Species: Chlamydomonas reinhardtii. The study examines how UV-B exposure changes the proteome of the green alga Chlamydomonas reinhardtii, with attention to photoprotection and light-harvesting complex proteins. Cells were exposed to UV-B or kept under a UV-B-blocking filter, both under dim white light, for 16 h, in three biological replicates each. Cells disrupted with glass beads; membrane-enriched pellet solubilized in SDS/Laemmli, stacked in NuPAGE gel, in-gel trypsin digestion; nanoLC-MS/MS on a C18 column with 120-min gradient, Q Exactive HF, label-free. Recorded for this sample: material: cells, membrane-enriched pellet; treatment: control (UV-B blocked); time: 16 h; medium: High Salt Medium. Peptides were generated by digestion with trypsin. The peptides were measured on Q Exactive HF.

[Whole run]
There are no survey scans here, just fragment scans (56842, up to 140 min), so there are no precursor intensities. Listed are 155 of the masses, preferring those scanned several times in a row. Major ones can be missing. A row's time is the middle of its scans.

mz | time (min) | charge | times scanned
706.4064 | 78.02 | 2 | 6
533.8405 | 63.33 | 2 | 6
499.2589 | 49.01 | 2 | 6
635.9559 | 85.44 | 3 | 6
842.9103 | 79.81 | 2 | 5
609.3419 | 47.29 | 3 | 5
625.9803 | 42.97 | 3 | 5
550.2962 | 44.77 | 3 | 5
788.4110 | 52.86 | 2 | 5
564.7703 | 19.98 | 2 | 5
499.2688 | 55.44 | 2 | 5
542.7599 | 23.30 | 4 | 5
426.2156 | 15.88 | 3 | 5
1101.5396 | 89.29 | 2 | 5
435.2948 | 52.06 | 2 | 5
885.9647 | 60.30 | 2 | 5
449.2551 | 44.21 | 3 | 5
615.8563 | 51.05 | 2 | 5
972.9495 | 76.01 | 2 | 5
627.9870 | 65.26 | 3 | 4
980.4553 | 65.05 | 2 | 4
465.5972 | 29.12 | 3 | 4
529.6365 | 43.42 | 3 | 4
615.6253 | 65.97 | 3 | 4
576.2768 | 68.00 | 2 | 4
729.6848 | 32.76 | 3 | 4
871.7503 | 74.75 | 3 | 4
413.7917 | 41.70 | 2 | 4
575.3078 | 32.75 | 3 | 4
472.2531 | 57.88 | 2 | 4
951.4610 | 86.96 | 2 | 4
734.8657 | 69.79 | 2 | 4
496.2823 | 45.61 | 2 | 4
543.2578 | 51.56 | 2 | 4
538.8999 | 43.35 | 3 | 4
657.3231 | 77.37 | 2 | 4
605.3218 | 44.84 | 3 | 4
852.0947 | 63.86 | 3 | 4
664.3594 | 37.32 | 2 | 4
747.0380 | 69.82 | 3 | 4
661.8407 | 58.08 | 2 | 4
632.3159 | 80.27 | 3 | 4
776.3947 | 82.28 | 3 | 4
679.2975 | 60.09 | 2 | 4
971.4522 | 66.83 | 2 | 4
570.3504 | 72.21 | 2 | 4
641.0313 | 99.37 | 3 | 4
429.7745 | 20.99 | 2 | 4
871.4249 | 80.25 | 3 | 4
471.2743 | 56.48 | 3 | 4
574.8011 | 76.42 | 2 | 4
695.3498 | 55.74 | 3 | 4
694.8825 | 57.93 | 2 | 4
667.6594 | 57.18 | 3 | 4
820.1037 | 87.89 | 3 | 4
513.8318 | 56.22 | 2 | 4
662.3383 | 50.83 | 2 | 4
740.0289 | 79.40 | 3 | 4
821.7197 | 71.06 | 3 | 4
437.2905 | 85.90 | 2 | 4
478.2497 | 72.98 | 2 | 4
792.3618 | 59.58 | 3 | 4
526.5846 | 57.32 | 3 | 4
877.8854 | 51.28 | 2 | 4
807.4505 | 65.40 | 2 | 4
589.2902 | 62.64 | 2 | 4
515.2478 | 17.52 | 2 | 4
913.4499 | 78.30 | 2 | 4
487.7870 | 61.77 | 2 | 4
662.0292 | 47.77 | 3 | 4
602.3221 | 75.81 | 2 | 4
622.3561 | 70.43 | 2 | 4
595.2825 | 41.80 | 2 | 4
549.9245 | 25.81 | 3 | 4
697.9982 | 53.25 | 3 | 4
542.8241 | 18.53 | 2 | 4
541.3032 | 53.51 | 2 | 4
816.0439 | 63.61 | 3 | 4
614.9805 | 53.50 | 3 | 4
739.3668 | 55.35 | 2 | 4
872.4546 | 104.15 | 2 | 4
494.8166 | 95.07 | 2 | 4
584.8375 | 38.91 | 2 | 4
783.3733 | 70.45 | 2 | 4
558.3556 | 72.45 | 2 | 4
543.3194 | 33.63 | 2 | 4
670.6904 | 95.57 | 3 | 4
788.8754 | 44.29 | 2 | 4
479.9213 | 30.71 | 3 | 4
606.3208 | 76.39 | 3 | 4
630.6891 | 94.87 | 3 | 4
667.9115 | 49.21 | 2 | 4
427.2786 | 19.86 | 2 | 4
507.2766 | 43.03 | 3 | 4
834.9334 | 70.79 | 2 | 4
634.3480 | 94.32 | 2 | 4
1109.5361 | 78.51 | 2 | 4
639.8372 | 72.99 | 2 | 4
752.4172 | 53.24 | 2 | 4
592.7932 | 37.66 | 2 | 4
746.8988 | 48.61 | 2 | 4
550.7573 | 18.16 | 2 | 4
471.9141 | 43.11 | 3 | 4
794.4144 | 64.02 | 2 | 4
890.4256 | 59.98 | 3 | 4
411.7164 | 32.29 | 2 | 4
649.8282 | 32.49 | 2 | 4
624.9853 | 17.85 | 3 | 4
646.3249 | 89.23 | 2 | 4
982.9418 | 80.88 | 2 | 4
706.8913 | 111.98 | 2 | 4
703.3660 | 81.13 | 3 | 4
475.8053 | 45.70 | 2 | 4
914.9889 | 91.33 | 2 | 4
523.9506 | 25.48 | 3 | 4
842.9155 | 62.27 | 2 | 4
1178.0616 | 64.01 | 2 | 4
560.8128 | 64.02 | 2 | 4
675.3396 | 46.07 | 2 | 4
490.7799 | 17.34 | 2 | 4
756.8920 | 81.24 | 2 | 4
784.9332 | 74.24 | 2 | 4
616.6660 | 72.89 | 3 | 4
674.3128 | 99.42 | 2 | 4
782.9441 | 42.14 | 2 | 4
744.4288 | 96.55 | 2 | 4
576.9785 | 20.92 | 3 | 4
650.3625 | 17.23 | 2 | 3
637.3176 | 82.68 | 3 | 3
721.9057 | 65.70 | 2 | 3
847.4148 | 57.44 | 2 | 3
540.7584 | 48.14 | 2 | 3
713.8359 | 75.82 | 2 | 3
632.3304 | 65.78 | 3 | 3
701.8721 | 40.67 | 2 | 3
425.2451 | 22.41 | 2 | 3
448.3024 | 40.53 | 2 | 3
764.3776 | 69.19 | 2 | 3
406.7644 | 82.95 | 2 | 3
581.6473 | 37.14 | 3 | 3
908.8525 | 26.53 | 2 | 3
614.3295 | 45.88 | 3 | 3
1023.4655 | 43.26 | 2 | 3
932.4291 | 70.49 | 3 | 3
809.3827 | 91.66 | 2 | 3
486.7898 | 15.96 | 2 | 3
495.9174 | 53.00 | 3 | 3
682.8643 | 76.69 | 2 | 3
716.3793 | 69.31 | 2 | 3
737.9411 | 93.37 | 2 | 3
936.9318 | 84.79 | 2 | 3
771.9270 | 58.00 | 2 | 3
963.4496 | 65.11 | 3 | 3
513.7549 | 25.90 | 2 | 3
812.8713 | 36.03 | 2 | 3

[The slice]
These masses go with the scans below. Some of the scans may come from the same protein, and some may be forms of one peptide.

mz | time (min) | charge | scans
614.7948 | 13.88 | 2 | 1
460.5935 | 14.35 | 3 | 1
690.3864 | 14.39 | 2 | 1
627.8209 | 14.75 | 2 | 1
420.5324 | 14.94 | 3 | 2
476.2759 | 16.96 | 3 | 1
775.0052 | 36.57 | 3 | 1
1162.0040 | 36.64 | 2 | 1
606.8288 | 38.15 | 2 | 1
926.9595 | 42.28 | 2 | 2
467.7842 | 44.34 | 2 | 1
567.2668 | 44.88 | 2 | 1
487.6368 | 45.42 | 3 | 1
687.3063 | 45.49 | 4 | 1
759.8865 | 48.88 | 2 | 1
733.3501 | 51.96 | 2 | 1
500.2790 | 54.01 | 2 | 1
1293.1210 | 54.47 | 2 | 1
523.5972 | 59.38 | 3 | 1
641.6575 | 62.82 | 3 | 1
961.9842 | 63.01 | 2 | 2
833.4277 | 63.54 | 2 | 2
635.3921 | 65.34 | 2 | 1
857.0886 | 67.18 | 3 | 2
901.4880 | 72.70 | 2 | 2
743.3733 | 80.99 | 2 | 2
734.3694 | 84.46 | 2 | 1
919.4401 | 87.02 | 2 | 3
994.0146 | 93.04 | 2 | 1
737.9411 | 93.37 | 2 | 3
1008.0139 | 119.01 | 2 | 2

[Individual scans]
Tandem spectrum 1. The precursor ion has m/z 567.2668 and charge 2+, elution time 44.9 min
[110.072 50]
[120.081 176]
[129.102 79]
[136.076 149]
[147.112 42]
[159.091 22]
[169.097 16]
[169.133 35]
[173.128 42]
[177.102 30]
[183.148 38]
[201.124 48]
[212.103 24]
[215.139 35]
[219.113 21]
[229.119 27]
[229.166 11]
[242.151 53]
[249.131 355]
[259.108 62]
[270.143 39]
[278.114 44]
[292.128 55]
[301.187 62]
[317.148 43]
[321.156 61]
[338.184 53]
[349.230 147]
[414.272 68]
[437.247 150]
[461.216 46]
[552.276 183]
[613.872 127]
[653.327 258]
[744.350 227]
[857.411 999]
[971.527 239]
Annotated peaks:
338.18	y2 +YR
437.25	y3 +V
552.28	y4 +D
653.33	y5 +T
857.41	y7 +GF
321.16	y2-NH3
259.11	b2-H2O
120.08	immonium F
136.08	immonium Y
Sequence: EFGFTDVYR - 99%
Source protein: pantothenate kinase (CHLRE_13g591400v5, A0A2K3D138)

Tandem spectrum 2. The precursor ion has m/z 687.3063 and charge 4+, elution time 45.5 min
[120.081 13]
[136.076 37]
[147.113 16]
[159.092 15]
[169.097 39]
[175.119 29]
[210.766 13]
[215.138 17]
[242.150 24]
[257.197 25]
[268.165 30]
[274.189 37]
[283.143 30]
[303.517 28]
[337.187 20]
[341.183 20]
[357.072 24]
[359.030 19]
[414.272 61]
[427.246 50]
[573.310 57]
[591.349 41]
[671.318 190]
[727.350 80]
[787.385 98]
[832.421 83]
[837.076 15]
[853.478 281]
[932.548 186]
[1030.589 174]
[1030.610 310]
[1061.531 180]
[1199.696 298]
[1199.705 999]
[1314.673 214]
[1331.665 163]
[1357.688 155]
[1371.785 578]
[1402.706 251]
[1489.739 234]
Annotated peaks:
175.12	y1 +R
274.19	y2 +V
1030.59	y8
573.31	y9²⁺ +D
1331.67	y11 +AD
1402.71	y12 +A
1489.74	y13 +S
671.32	b6
268.17	int GPL
120.08	immonium F
136.08	immonium Y
Sequence: KC(cam)DGPLC(cam)YDM(ox)SAADDFLNRPEVR picked at isotope +1 - 80%
Source protein: Carboxypeptidase (CHLRE_06g279400v5, A8J1Y2), if the peptide is right

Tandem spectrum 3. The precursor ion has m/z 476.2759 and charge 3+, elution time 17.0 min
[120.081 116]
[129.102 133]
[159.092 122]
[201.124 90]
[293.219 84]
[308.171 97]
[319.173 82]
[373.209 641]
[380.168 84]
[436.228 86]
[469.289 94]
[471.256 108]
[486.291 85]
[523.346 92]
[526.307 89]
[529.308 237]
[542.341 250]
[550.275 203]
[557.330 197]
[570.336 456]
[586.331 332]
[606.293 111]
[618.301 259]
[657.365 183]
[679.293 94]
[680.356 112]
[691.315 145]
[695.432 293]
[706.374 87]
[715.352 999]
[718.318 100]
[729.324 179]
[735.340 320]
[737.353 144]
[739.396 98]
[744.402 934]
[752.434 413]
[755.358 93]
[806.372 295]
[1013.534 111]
Annotated peaks:
319.17	y3 +GSR
529.31	y5 +PL
586.33	y6 +G
657.37	y7 +A
744.40	y8 +S
469.29	b4
570.34	b5 +T
471.26	y10-NH3²⁺
120.08	b2-NH3²⁺
542.34	a5
373.21	int TISA
Sequence: VRVNTISAGPLGSR - 99%
Source protein: Uncharacterized protein (CHLRE_06g294950v5, A0A2K3DQI2)

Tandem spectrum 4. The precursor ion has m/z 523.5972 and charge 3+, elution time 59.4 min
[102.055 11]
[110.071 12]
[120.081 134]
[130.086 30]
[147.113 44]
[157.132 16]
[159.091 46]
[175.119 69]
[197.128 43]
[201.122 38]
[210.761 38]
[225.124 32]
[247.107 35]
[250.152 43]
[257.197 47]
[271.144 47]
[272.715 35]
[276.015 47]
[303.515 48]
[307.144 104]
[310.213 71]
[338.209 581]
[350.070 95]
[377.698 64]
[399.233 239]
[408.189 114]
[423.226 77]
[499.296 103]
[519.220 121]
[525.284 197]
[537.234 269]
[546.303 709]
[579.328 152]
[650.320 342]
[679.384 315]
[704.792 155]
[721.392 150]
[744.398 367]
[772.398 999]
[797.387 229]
Annotated peaks:
147.11	y1 +K
307.14	y2 +C(cam)
408.19	y3 +T
537.23	y4 +E
650.32	y5 +L
797.39	y6 +F
399.23	b3 +RLE
546.30	b4 +F
772.40	b6 +PE
130.09	y1-NH3
519.22	y4-H2O
377.70	b6-H2O²⁺
102.06	immonium E
120.08	immonium F
Sequence: RLEFPEFLETC(cam)K - 99%
Source protein: EF-hand domain-containing protein (CHLRE_02g108900v5, A8I3M2)

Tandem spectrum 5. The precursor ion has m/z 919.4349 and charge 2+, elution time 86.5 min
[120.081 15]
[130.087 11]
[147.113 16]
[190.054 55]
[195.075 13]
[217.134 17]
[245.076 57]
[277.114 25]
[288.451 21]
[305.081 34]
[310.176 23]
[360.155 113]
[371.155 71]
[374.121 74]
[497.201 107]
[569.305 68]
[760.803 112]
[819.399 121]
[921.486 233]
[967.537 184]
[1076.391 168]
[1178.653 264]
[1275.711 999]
Annotated peaks:
147.11	y1 +K
310.18	y2 +Y
1178.65	y10
1275.71	y11 +P
190.05	b1 +(ac)-M(ox)
305.08	b2 +D
130.09	y1-NH3
245.08	int DE
374.12	int DEE
569.31	int PPFNL
120.08	immonium F
Sequence: (ac)-M(ox)DEEPPFNLALNVYK - 90%
Source protein: Uncharacterized protein (CHLRE_09g402100v5, A8J1J3)

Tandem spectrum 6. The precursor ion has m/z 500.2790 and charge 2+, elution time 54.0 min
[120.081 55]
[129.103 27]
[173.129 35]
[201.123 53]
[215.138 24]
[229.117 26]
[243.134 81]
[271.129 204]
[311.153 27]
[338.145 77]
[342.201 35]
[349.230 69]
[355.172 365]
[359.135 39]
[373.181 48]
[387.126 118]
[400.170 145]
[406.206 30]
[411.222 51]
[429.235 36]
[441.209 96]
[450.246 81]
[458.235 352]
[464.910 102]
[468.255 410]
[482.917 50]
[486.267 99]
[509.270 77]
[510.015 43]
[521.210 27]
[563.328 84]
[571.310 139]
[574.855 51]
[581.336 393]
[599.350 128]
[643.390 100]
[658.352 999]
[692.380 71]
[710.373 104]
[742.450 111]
Annotated peaks: none made
Sequence: unknown

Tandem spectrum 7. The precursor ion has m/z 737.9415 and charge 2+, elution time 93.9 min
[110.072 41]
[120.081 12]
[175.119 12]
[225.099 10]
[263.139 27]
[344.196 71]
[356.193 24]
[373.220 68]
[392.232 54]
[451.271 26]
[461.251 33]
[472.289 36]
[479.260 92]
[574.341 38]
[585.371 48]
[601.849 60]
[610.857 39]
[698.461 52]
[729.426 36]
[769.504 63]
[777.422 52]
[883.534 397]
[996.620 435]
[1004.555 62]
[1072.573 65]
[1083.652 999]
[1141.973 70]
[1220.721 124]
Annotated peaks:
175.12	y1 +R
373.22	y3 +PT
472.29	y4 +V
585.37	y5 +L
698.46	y6 +L
769.50	y7 +A
883.53	y8 +N
996.62	y9 +I
1083.65	y10 +S
1220.72	y11 +H
610.86	y11²⁺
392.23	b3 +(fo)-ILH
479.26	b4 +S
777.42	b7 +INA
356.19	y3-NH3
601.85	y11-H2O²⁺
461.25	b4-H2O
574.34	b5-H2O
729.43	prec-NH3²⁺
225.10	int HS
110.07	immonium H
Sequence: (fo)-ILHSINALLVPTR - 90%
Source protein: FAS1 domain-containing protein (CHLRE_09g394200v5, A0A2K3DDA0)

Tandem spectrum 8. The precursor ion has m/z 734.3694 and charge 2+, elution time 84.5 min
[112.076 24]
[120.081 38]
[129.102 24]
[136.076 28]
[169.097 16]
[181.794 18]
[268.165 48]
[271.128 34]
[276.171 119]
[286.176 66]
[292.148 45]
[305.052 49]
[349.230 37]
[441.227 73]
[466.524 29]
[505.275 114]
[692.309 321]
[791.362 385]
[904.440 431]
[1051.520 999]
Annotated peaks:
692.31	y6
791.36	y7 +V
904.44	y8 +L
1051.52	y9 +F
286.18	b3 +ALT
268.17	b3-H2O
120.08	immonium F
Sequence: ALTMFLVTD(-h2o)DGFR - 15%; else ALTMFLVTDD(-h2o)GFR - 15%
Source protein: FAS1 domain-containing protein (CHLRE_09g394200v5, A0A2K3DDA0), if the peptide is right

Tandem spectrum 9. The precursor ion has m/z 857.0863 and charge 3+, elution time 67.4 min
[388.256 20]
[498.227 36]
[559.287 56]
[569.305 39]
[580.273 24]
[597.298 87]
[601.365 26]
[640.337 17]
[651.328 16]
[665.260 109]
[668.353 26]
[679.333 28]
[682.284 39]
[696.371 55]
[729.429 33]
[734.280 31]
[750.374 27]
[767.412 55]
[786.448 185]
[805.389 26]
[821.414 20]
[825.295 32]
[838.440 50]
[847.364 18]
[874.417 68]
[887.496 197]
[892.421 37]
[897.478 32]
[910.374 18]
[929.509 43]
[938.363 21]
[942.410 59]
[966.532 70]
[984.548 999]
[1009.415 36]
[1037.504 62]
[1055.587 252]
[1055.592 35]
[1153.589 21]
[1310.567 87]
Annotated peaks:
388.26	y4
601.37	y6 +NV
729.43	y8 +GA
786.45	y9 +G
887.50	y10 +T
984.55	y11 +P
1055.59	y12 +A
805.39	b8
892.42	b9 +S
966.53	y11-H2O
559.29	b6-H2O
874.42	b9-H2O
665.26	int PMSYAD
Sequence: IAFSGTPMSYADC(cam)IAPTGGANVVAAK - 90%
Source protein: FAS1 domain-containing protein (CHLRE_09g394200v5, A0A2K3DDA0)

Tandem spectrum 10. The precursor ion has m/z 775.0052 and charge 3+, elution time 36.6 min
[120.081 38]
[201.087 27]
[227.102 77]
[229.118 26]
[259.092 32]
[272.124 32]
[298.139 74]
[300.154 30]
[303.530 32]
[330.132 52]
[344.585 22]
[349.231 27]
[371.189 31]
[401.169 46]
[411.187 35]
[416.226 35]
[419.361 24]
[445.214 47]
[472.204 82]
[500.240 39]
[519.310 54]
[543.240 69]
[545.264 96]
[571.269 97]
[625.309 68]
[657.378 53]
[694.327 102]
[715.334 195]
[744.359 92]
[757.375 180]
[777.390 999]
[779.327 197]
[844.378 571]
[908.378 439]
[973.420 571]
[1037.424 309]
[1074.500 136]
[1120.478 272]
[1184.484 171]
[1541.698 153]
Annotated peaks:
416.23	y4
545.26	y5 +E
779.33	y7 +SM(ox)
908.38	y8 +E
1037.42	y9 +E
1184.48	y10 +F
272.12	b3 +AAE
401.17	b4 +E
472.20	b5 +A
571.27	b6 +V
715.33	y7-CH4SO
844.38	y8-CH4SO
973.42	y9-CH4SO
298.14	int APE
300.15	int EAV
330.13	int AEE
120.08	immonium F
Sequence: AAEEAVEAAPEAFEESM(ox)ESGPR - 90%
Source protein: Uncharacterized protein (CHLRE_02g084000v5, A8I8A6)

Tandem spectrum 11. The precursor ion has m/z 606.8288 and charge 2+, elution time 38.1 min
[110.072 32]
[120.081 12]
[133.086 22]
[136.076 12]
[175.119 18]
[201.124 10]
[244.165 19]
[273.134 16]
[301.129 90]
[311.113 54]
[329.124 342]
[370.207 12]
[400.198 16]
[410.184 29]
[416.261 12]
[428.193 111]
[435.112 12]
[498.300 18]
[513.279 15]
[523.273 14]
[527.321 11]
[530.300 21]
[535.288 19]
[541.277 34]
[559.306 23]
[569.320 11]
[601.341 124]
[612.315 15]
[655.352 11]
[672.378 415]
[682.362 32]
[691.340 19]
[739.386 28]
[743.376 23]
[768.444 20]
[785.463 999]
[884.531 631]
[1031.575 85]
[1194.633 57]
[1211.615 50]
Annotated peaks:
175.12	y1 +R
416.26	y4 +LGA
530.30	y5 +N
601.34	y6 +A
672.38	y7 +A
785.46	y8 +L
884.53	y9 +V
329.12	b2 +(fo)-YH
428.19	b3 +V
541.28	b4 +L
612.32	b5 +A
513.28	y5-NH3
655.35	y7-NH3
311.11	b2-H2O
410.18	b3-H2O
301.13	a2
400.20	a3
370.21	int LAAN
110.07	immonium H
136.08	immonium Y
Sequence: (fo)-YHVLAANLGAR - 80%
Source protein: FAS1 domain-containing protein (CHLRE_09g394200v5, A0A2K3DDA0), if the peptide is right

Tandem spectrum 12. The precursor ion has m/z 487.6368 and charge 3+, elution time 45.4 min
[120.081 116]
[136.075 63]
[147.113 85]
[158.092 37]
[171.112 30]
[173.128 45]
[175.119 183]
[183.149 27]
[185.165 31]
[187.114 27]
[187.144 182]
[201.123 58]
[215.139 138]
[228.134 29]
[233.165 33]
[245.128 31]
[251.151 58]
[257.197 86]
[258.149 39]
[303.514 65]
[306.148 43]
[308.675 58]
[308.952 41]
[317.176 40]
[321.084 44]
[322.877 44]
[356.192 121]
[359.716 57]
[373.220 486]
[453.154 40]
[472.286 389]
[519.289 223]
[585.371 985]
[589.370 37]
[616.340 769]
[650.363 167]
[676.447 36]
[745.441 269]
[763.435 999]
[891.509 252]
Annotated peaks:
175.12	y1 +R
373.22	y3 +PT
187.11	y3²⁺
472.29	y4 +V
585.37	y5 +L
158.09	y1-NH3
356.19	y3-NH3
228.13	y4-NH3²⁺
745.44	b7-H2O
187.14	int TI-CO
215.14	int TI
251.15	int LH
Sequence: ILHTINALLVPTR - 90%
Source protein: a variant or close relative of FAS1 domain-containing protein (CHLRE_09g394200v5, A0A2K3DDA0)

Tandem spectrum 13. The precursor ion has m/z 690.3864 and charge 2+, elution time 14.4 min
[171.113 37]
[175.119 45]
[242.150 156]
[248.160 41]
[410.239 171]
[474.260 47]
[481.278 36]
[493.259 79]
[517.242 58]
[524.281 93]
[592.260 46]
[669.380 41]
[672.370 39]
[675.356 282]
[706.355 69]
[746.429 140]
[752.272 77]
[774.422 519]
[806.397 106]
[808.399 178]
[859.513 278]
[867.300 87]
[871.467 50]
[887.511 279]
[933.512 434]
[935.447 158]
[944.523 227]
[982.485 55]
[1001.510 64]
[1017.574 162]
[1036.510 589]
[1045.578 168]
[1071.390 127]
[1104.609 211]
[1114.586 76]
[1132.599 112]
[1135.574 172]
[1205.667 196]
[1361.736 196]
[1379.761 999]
Annotated peaks:
248.16	y2 +TK
493.26	y5 +GTS
675.36	b6
774.42	b7 +V
887.51	b8 +I
944.52	b9 +G
1045.58	b10 +T
1132.60	b11 +S
1114.59	b11-H2O
746.43	a7
859.51	a8
1017.57	a10
1104.61	a11
1379.76	prec
Sequence: RVNAAYVIGTSTK - 99%
Source protein: Uncharacterized protein (CHLRE_01g011000v5, A8HP90)

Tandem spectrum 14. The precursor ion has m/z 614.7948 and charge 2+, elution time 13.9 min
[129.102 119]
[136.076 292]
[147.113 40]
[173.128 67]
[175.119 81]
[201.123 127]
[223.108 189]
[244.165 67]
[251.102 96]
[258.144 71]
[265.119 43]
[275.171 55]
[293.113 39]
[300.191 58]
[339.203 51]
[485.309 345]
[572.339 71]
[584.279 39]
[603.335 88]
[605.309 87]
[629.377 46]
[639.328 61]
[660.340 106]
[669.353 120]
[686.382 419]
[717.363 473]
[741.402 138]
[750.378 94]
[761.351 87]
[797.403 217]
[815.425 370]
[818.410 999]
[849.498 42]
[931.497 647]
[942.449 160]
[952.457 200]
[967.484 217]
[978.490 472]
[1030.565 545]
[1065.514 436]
Annotated peaks:
147.11	y1 +K
275.17	y2 +Q
485.31	y4 +PI
572.34	y5 +S
686.38	y6 +N
815.43	y7 +E
978.49	y8 +Y
1065.51	y9 +S
251.10	b2 +YS
129.10	y1-H2O
258.14	y2-NH3
669.35	y6-NH3
223.11	a2
265.12	int YE-CO
293.11	int YE
339.20	int PIQ
136.08	immonium Y
Sequence: YSYENSPIQK - 99%
Source protein: Uncharacterized protein (CHLRE_06g294950v5, A0A2K3DQI2)

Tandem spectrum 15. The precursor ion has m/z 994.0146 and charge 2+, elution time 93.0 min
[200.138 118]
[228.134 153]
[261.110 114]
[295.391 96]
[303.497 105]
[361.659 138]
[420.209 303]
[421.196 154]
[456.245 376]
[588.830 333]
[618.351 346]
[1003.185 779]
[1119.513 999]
Annotated peaks:
420.21	y4
618.35	y6 +VV
1119.51	y11
228.13	b2 +NL
456.25	b4 +LD
200.14	a2
Sequence: NLLDVITVAEADDVVGTDK - 90%
Source protein: FAS1 domain-containing protein (CHLRE_09g394200v5, A0A2K3DDA0)

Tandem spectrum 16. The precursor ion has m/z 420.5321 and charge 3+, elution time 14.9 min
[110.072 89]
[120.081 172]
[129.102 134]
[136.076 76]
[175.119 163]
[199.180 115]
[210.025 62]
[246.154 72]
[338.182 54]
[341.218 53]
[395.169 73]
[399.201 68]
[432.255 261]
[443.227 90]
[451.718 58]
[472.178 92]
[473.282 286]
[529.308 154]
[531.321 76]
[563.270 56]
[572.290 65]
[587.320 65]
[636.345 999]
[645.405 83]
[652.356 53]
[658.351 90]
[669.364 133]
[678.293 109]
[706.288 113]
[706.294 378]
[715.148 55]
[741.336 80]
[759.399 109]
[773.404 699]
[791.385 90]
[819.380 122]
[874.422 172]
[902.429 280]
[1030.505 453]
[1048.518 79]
Annotated peaks:
472.18	b4
706.29	b6 +PH
819.38	b7 +L
1030.51	b9-CH4SO
678.29	a6
791.39	a7
399.20	prec-CH4SO³⁺
110.07	immonium H
120.08	immonium F
Sequence: (fo)-DGDRPHLM(ox)KF - 25%
Source protein: Uncharacterized protein (CHLRE_01g011000v5, A8HP90), if the peptide is right

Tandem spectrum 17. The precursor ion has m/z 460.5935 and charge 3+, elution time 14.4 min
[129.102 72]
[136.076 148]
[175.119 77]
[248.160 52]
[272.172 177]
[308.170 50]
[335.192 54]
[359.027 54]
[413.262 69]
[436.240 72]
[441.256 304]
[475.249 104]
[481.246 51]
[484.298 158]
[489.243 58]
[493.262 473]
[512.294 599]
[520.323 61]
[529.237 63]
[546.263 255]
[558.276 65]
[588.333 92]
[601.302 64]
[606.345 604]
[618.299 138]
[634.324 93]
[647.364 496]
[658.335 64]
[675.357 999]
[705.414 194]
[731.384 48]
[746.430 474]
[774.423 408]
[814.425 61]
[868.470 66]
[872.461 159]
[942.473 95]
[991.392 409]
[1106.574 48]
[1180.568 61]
Same neutral mass as scan 13, in a different charge state and at about the same time. Shared peaks include scan 13's b6, b7, y2 and y5.
Annotated peaks:
248.16	y2 +TK
335.19	y3 +S
436.24	y4 +T
493.26	y5 +G
606.35	y6 +I
705.41	y7 +V
868.47	y8 +Y
441.26	b4
512.29	b5 +A
675.36	b6 +Y
774.42	b7 +V
129.10	y1-H2O
475.25	y5-H2O
588.33	y6-H2O
1106.57	y11-H2O
658.34	b6-NH3
413.26	a4
484.30	a5
647.36	a6
746.43	a7
136.08	immonium Y
Sequence: RVNAAYVIGTSTK - 99%
Source protein: Uncharacterized protein (CHLRE_01g011000v5, A8HP90)
Likely co-fragmented peptide: THIEHITQYGIGNEAR/4 at m/z 460.48, with y1 175.12, y4 489.24, y5 546.26, b5 618.30, b6 731.38, b10 1180.57

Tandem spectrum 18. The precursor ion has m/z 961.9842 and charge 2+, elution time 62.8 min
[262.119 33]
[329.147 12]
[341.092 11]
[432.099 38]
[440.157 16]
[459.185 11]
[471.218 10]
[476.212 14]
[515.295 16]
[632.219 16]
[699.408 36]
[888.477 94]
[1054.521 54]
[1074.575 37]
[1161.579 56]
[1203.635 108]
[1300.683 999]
Annotated peaks:
888.48	y9
1074.58	y11 +SV
1203.64	y12 +E
1300.68	y13 +P
262.12	b2 +FN
476.21	b4 +VD
459.19	b4-NH3
329.15	int NVD
Sequence: FNVDFPESVTSAQAAAIR - 90%
Source protein: DnaJ-like protein (CHLRE_17g701500v5, A0A2K3CNY6)

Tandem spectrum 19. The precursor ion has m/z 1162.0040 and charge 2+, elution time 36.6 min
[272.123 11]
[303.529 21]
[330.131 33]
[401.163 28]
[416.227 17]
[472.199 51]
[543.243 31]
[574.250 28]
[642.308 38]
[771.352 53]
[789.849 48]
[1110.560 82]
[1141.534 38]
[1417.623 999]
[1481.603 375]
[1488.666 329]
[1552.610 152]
The same neutral mass as scan 10, in a different charge state and at about the same time. Recurring here: that scan's b3, b4, b5 and y4.
Annotated peaks:
416.23	y4
1481.60	y13
272.12	b3 +AAE
401.16	b4 +E
472.20	b5 +A
771.35	b8 +VEA
1417.62	y13-CH4SO
574.25	int PEAFE
Sequence: AAEEAVEAAPEAFEESM(ox)ESGPR - 90%
Source protein: Uncharacterized protein (CHLRE_02g084000v5, A8I8A6)

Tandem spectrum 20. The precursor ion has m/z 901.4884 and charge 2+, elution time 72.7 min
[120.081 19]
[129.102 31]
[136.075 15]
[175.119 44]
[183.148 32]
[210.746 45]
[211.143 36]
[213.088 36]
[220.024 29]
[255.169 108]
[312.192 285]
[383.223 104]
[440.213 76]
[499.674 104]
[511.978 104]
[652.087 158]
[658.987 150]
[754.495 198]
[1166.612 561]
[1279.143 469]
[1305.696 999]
Annotated peaks:
1305.70	y11
255.17	b2 +(fo)-IL
312.19	b3 +G
383.22	b4 +A
129.10	y1-H2O
213.09	int PD
440.21	int NPDI
136.08	immonium Y
Sequence: (fo)-ILGANPDINVYDITKK - 40%
Source protein: Carboxypeptidase (CHLRE_06g279400v5, A8J1Y2), if the peptide is right

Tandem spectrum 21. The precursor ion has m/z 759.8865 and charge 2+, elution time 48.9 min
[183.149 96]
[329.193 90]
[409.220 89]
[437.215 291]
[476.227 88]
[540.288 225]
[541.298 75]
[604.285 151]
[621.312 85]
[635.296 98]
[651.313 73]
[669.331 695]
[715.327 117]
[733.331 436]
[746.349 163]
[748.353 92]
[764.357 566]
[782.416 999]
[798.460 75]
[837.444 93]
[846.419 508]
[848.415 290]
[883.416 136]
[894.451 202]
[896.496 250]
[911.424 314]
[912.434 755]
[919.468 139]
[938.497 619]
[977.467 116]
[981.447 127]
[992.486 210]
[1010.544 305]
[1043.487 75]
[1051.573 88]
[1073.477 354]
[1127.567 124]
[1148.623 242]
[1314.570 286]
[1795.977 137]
Annotated peaks:
837.44	y8
938.50	y9 +T
1051.57	y10 +I
1148.62	y11 +P
981.45	b9-NH3
Sequence: (pyro)-QQMPITSQTFVAGK - 90%
Source protein: FAS1 domain-containing protein (CHLRE_09g394200v5, A0A2K3DDA0)

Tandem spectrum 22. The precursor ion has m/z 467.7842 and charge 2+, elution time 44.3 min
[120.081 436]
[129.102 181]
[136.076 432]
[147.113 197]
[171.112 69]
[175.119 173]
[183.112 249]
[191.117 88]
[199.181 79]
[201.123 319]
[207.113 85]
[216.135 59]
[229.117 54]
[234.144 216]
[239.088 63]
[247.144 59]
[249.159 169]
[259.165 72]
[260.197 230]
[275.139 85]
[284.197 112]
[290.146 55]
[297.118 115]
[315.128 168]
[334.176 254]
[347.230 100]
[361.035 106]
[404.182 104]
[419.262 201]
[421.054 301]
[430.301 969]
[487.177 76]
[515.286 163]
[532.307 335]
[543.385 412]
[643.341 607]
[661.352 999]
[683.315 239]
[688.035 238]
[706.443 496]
Annotated peaks:
147.11	y1 +K
260.20	y2 +L
430.30	y4 +GL
543.39	y5 +I
706.44	y6 +Y
229.12	b2 +EV
129.10	y1-H2O
201.12	a2
284.20	int IGL
334.18	int YIG
136.08	immonium Y
Sequence: EVYIGLLK - 99%
Source protein: EF-hand domain-containing protein (CHLRE_02g108900v5, A8I3M2)

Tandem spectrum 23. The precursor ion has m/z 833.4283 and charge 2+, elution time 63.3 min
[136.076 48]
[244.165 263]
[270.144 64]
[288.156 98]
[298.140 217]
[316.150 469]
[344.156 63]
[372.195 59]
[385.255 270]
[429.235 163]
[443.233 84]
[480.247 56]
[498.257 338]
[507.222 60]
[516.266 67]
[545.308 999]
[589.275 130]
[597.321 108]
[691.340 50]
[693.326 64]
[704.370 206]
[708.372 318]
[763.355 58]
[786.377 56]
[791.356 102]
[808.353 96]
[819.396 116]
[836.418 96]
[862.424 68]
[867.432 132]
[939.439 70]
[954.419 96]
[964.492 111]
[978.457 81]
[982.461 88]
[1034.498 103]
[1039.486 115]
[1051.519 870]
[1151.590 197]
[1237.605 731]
Annotated peaks:
244.17	y2 +PK
545.31	y5 +PGF
708.37	y6 +Y
964.49	y8 +QQ
1051.52	y9 +S
316.15	b3 +(fo)-TSV
429.24	b4 +I
516.27	b5 +S
691.34	y6-NH3
819.40	y7-NH3
1034.50	y9-NH3
298.14	b3-H2O
498.26	b5-H2O
597.32	b6-H2O
288.16	a3
344.16	int SQQ
507.22	int SQQY
136.08	immonium Y
Sequence: (fo)-TSVISVSQQYPGFPK - 85%
Source protein: FAS1 domain-containing protein (CHLRE_09g394200v5, A0A2K3DDA0)

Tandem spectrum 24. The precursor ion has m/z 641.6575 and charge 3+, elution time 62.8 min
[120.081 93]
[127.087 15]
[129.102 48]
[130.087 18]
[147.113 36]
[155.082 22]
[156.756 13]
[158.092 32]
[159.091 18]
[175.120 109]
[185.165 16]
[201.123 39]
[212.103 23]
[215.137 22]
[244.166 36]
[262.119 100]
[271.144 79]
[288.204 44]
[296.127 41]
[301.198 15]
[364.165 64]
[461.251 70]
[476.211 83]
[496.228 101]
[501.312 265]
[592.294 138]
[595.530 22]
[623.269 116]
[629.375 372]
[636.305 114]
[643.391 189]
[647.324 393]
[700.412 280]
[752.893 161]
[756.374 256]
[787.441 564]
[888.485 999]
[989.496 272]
The same neutral mass as scan 18, in a different charge state and at about the same time. Recurring here: scan 18's b2, b4 and y9.
Annotated peaks:
175.12	y1 +R
288.20	y2 +I
501.31	y5 +AAA
629.38	y6 +Q
700.41	y7 +A
787.44	y8 +S
888.49	y9 +T
262.12	b2 +FN
476.21	b4 +VD
158.09	y1-NH3
201.12	int VT
120.08	immonium F
Sequence: FNVDFPESVTSAQAAAIR - 99%
Source protein: DnaJ-like protein (CHLRE_17g701500v5, A0A2K3CNY6)

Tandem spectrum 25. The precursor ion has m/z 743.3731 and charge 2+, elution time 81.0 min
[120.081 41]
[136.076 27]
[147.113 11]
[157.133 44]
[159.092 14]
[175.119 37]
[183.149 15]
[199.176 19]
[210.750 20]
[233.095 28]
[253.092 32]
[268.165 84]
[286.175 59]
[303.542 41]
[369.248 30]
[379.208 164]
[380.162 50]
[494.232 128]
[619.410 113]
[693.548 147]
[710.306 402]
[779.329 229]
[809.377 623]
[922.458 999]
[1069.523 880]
Annotated peaks:
175.12	y1 +R
379.21	y3 +GF
494.23	y4 +D
710.31	y6 +TD
809.38	y7 +V
922.46	y8 +L
1069.52	y9 +F
286.18	b3 +ALT
268.17	b3-H2O
157.13	a2
233.10	int TM
380.16	int TMF
120.08	immonium F
Sequence: ALTMFLVTDDGFR - 99%
Source protein: FAS1 domain-containing protein (CHLRE_09g394200v5, A0A2K3DDA0)

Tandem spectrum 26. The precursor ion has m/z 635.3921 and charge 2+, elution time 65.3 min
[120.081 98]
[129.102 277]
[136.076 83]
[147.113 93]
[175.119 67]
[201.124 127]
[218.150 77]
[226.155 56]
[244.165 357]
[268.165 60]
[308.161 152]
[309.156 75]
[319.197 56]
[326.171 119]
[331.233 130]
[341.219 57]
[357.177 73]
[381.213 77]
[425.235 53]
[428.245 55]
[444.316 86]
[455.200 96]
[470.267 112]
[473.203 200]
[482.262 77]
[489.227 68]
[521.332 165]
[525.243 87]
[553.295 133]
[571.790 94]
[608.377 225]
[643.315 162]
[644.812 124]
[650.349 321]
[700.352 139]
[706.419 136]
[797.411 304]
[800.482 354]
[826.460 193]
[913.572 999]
Annotated peaks:
147.11	y1 +K
218.15	y2 +A
331.23	y3 +L
444.32	y4 +L
800.48	y7 +ENL
913.57	y8 +L
521.33	y9²⁺ +K
826.46	b7
129.10	y1-H2O
201.12	a2
341.22	int NLL
357.18	int LEN
Sequence: DLKLENLLLAK - 99%
Source protein: Gliding motility related CaM kinase (CHLRE_16g665364v5, Q6V8K6)

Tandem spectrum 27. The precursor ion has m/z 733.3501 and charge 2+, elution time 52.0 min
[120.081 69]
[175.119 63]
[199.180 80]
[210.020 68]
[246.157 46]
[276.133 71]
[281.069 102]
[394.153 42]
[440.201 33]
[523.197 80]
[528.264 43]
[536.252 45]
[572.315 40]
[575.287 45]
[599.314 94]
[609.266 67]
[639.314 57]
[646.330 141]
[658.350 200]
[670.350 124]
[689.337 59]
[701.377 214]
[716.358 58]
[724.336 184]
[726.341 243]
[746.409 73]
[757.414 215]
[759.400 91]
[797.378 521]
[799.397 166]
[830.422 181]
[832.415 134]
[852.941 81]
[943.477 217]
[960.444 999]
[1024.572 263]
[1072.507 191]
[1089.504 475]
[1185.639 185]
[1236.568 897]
Annotated peaks:
175.12	y1 +R
701.38	y6
830.42	y7 +E
1185.64	y10 +LEL
281.07	b2 +C(pyrocam)H
394.15	b3 +L
523.20	b4 +E
528.26	y9-NH3²⁺
724.34	prec-H2O²⁺
Sequence: C(pyrocam)HLELEPC(cam)VIGR - 75%
Source protein: Uncharacterized protein (CHLRE_05g240850v5, A8J841), if the peptide is right

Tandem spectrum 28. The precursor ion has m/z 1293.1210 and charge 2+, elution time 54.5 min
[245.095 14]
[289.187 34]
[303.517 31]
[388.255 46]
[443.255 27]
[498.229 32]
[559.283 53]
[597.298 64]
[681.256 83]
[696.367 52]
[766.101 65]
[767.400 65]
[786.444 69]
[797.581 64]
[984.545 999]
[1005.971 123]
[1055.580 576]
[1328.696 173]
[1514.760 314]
Against scan 9, the neutral mass is about 15.99 Da heavier. The peaks in common include that scan's y4, y9, y11 and y12.
Annotated peaks:
289.19	y3 +AAK
388.26	y4 +V
786.44	y9
984.55	y11 +PT
1055.58	y12 +A
1328.70	y14 +C(cam)I
1514.76	y16 +AD
559.28	b6-H2O
245.10	int PM(ox)
498.23	int PTGGAN
681.26	int PM(ox)SYAD
Sequence: IAFSGTPM(ox)SYADC(cam)IAPTGGANVVAAK - 90%
Source protein: FAS1 domain-containing protein (CHLRE_09g394200v5, A0A2K3DDA0)

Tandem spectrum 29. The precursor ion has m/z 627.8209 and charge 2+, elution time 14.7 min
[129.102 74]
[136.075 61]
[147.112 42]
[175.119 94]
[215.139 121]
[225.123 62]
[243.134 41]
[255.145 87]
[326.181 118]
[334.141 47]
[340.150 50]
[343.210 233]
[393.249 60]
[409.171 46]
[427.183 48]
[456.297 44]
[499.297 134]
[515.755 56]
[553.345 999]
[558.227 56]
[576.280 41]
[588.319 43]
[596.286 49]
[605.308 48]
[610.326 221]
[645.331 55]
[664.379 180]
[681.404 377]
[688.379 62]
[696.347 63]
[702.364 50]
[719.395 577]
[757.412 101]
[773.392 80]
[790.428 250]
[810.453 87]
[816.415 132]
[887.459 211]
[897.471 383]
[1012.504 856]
Annotated peaks:
175.12	y1 +R
343.21	y3 +PA
456.30	y4 +L
553.35	y5 +P
681.40	y6 +Q
810.45	y7 +E
897.47	y8 +S
1012.50	y9 +D
243.13	b2 +EL
326.18	y3-NH3
664.38	y6-NH3
225.12	b2-H2O
340.15	b3-H2O
427.18	b4-H2O
215.14	a2
Sequence: ELDSEQPLPAR - 99%
Source protein: pantothenate kinase (CHLRE_13g591400v5, A0A2K3D138)

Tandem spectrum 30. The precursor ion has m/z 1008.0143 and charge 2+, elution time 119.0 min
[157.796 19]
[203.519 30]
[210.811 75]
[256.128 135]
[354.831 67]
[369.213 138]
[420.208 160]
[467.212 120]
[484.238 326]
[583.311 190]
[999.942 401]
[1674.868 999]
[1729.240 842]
Annotated peaks:
420.21	y4
256.13	b2 +(fo)-NL
369.21	b3 +L
484.24	b4 +D
583.31	b5 +V
467.21	b4-NH3
Sequence: (fo)-NLLDVITVAEADDVVGTDK - 35%
Source protein: FAS1 domain-containing protein (CHLRE_09g394200v5, A0A2K3DDA0), if the peptide is right

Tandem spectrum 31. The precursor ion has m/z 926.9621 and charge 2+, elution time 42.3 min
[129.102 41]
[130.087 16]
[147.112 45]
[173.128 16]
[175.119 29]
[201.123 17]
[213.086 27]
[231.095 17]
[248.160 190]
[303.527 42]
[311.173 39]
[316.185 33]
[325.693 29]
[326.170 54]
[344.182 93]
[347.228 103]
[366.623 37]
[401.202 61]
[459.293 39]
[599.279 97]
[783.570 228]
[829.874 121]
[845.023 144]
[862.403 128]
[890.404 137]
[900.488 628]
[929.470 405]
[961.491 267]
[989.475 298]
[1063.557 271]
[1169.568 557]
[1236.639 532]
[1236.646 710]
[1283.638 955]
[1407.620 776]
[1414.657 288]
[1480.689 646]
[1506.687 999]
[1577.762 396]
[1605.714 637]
Annotated peaks:
147.11	y1 +K
248.16	y2 +T
347.23	y3 +V
1236.64	y10
231.10	b2 +(fo)-TT
344.18	b3 +L
401.20	b4 +G
1407.62	b12
1506.69	b13 +V
129.10	y1-H2O
130.09	y1-NH3
213.09	b2-H2O
326.17	b3-H2O
316.19	a3
Sequence: (fo)-TTLGTDPERFC(cam)TVVTK - 90%
Source protein: FAS1 domain-containing protein (CHLRE_09g394200v5, A0A2K3DDA0)

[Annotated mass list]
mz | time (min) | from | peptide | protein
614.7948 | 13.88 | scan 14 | YSYENSPIQK | Uncharacterized protein (A0A2K3DQI2)
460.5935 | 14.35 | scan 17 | RVNAAYVIGTSTK | Uncharacterized protein (A8HP90)
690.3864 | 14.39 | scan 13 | RVNAAYVIGTSTK | Uncharacterized protein (A8HP90)
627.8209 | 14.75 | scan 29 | ELDSEQPLPAR | pantothenate kinase (A0A2K3D138)
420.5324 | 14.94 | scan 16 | (fo)-DGDRPHLM(ox)KF (only a guess) | Uncharacterized protein (A8HP90), if the peptide is right
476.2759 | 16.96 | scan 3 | VRVNTISAGPLGSR | Uncharacterized protein (A0A2K3DQI2)
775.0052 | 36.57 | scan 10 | AAEEAVEAAPEAFEESM(ox)ESGPR | Uncharacterized protein (A8I8A6)
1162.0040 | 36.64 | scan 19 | AAEEAVEAAPEAFEESM(ox)ESGPR | Uncharacterized protein (A8I8A6)
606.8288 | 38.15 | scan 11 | (fo)-YHVLAANLGAR (uncertain) | FAS1 domain-containing protein (A0A2K3DDA0), if the peptide is right
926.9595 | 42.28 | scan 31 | (fo)-TTLGTDPERFC(cam)TVVTK | FAS1 domain-containing protein (A0A2K3DDA0)
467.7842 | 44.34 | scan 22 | EVYIGLLK | EF-hand domain-containing protein (A8I3M2)
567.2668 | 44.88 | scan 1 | EFGFTDVYR | pantothenate kinase (A0A2K3D138)
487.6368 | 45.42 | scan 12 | ILHTINALLVPTR | a variant or close relative of FAS1 domain-containing protein (A0A2K3DDA0)
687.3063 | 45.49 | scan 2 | KC(cam)DGPLC(cam)YDM(ox)SAADDFLNRPEVR picked at isotope +1 (uncertain) | Carboxypeptidase (A8J1Y2), if the peptide is right
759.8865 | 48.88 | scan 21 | (pyro)-QQMPITSQTFVAGK | FAS1 domain-containing protein (A0A2K3DDA0)
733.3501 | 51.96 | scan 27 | C(pyrocam)HLELEPC(cam)VIGR (uncertain) | Uncharacterized protein (A8J841), if the peptide is right
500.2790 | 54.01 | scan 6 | unknown | -
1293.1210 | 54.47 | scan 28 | IAFSGTPM(ox)SYADC(cam)IAPTGGANVVAAK | FAS1 domain-containing protein (A0A2K3DDA0)
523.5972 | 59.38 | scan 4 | RLEFPEFLETC(cam)K | EF-hand domain-containing protein (A8I3M2)
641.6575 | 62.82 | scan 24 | FNVDFPESVTSAQAAAIR | DnaJ-like protein (A0A2K3CNY6)
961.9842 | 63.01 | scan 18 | FNVDFPESVTSAQAAAIR | DnaJ-like protein (A0A2K3CNY6)
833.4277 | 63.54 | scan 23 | (fo)-TSVISVSQQYPGFPK | FAS1 domain-containing protein (A0A2K3DDA0)
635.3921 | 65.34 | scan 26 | DLKLENLLLAK | Gliding motility related CaM kinase (Q6V8K6)
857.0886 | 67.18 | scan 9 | IAFSGTPMSYADC(cam)IAPTGGANVVAAK | FAS1 domain-containing protein (A0A2K3DDA0)
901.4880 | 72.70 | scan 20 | (fo)-ILGANPDINVYDITKK (only a guess) | Carboxypeptidase (A8J1Y2), if the peptide is right
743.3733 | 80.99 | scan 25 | ALTMFLVTDDGFR | FAS1 domain-containing protein (A0A2K3DDA0)
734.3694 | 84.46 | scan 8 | ALTMFLVTD(-h2o)DGFR (only a guess) | FAS1 domain-containing protein (A0A2K3DDA0), if the peptide is right
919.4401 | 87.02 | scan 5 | (ac)-M(ox)DEEPPFNLALNVYK | Uncharacterized protein (A8J1J3)
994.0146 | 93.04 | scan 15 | NLLDVITVAEADDVVGTDK | FAS1 domain-containing protein (A0A2K3DDA0)
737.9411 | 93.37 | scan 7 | (fo)-ILHSINALLVPTR | FAS1 domain-containing protein (A0A2K3DDA0)
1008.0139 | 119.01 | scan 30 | (fo)-NLLDVITVAEADDVVGTDK (only a guess) | FAS1 domain-containing protein (A0A2K3DDA0), if the peptide is right

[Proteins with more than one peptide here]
- Scans 1 and 29: 2 peptides of pantothenate kinase (CHLRE_13g591400v5, A0A2K3D138). These scans cover residues 720-728 and 748-758 of its 1186 residues.
- Scans 3 and 14: 2 peptides of Uncharacterized protein (CHLRE_06g294950v5, A0A2K3DQI2). These scans cover residues 290-303 and 317-326 of its 374 residues.
- Scans 4 and 22: 2 peptides of EF-hand domain-containing protein (CHLRE_02g108900v5, A8I3M2). These scans cover residues 56-63 and 98-109 of its 176 residues.
- Scans 7, 9, 12, 15, 21, 23, 25, 28 and 31: 8 peptides of FAS1 domain-containing protein (CHLRE_09g394200v5, A0A2K3DDA0) or of its close relatives. Scans 8, 11 and 30 may belong here too.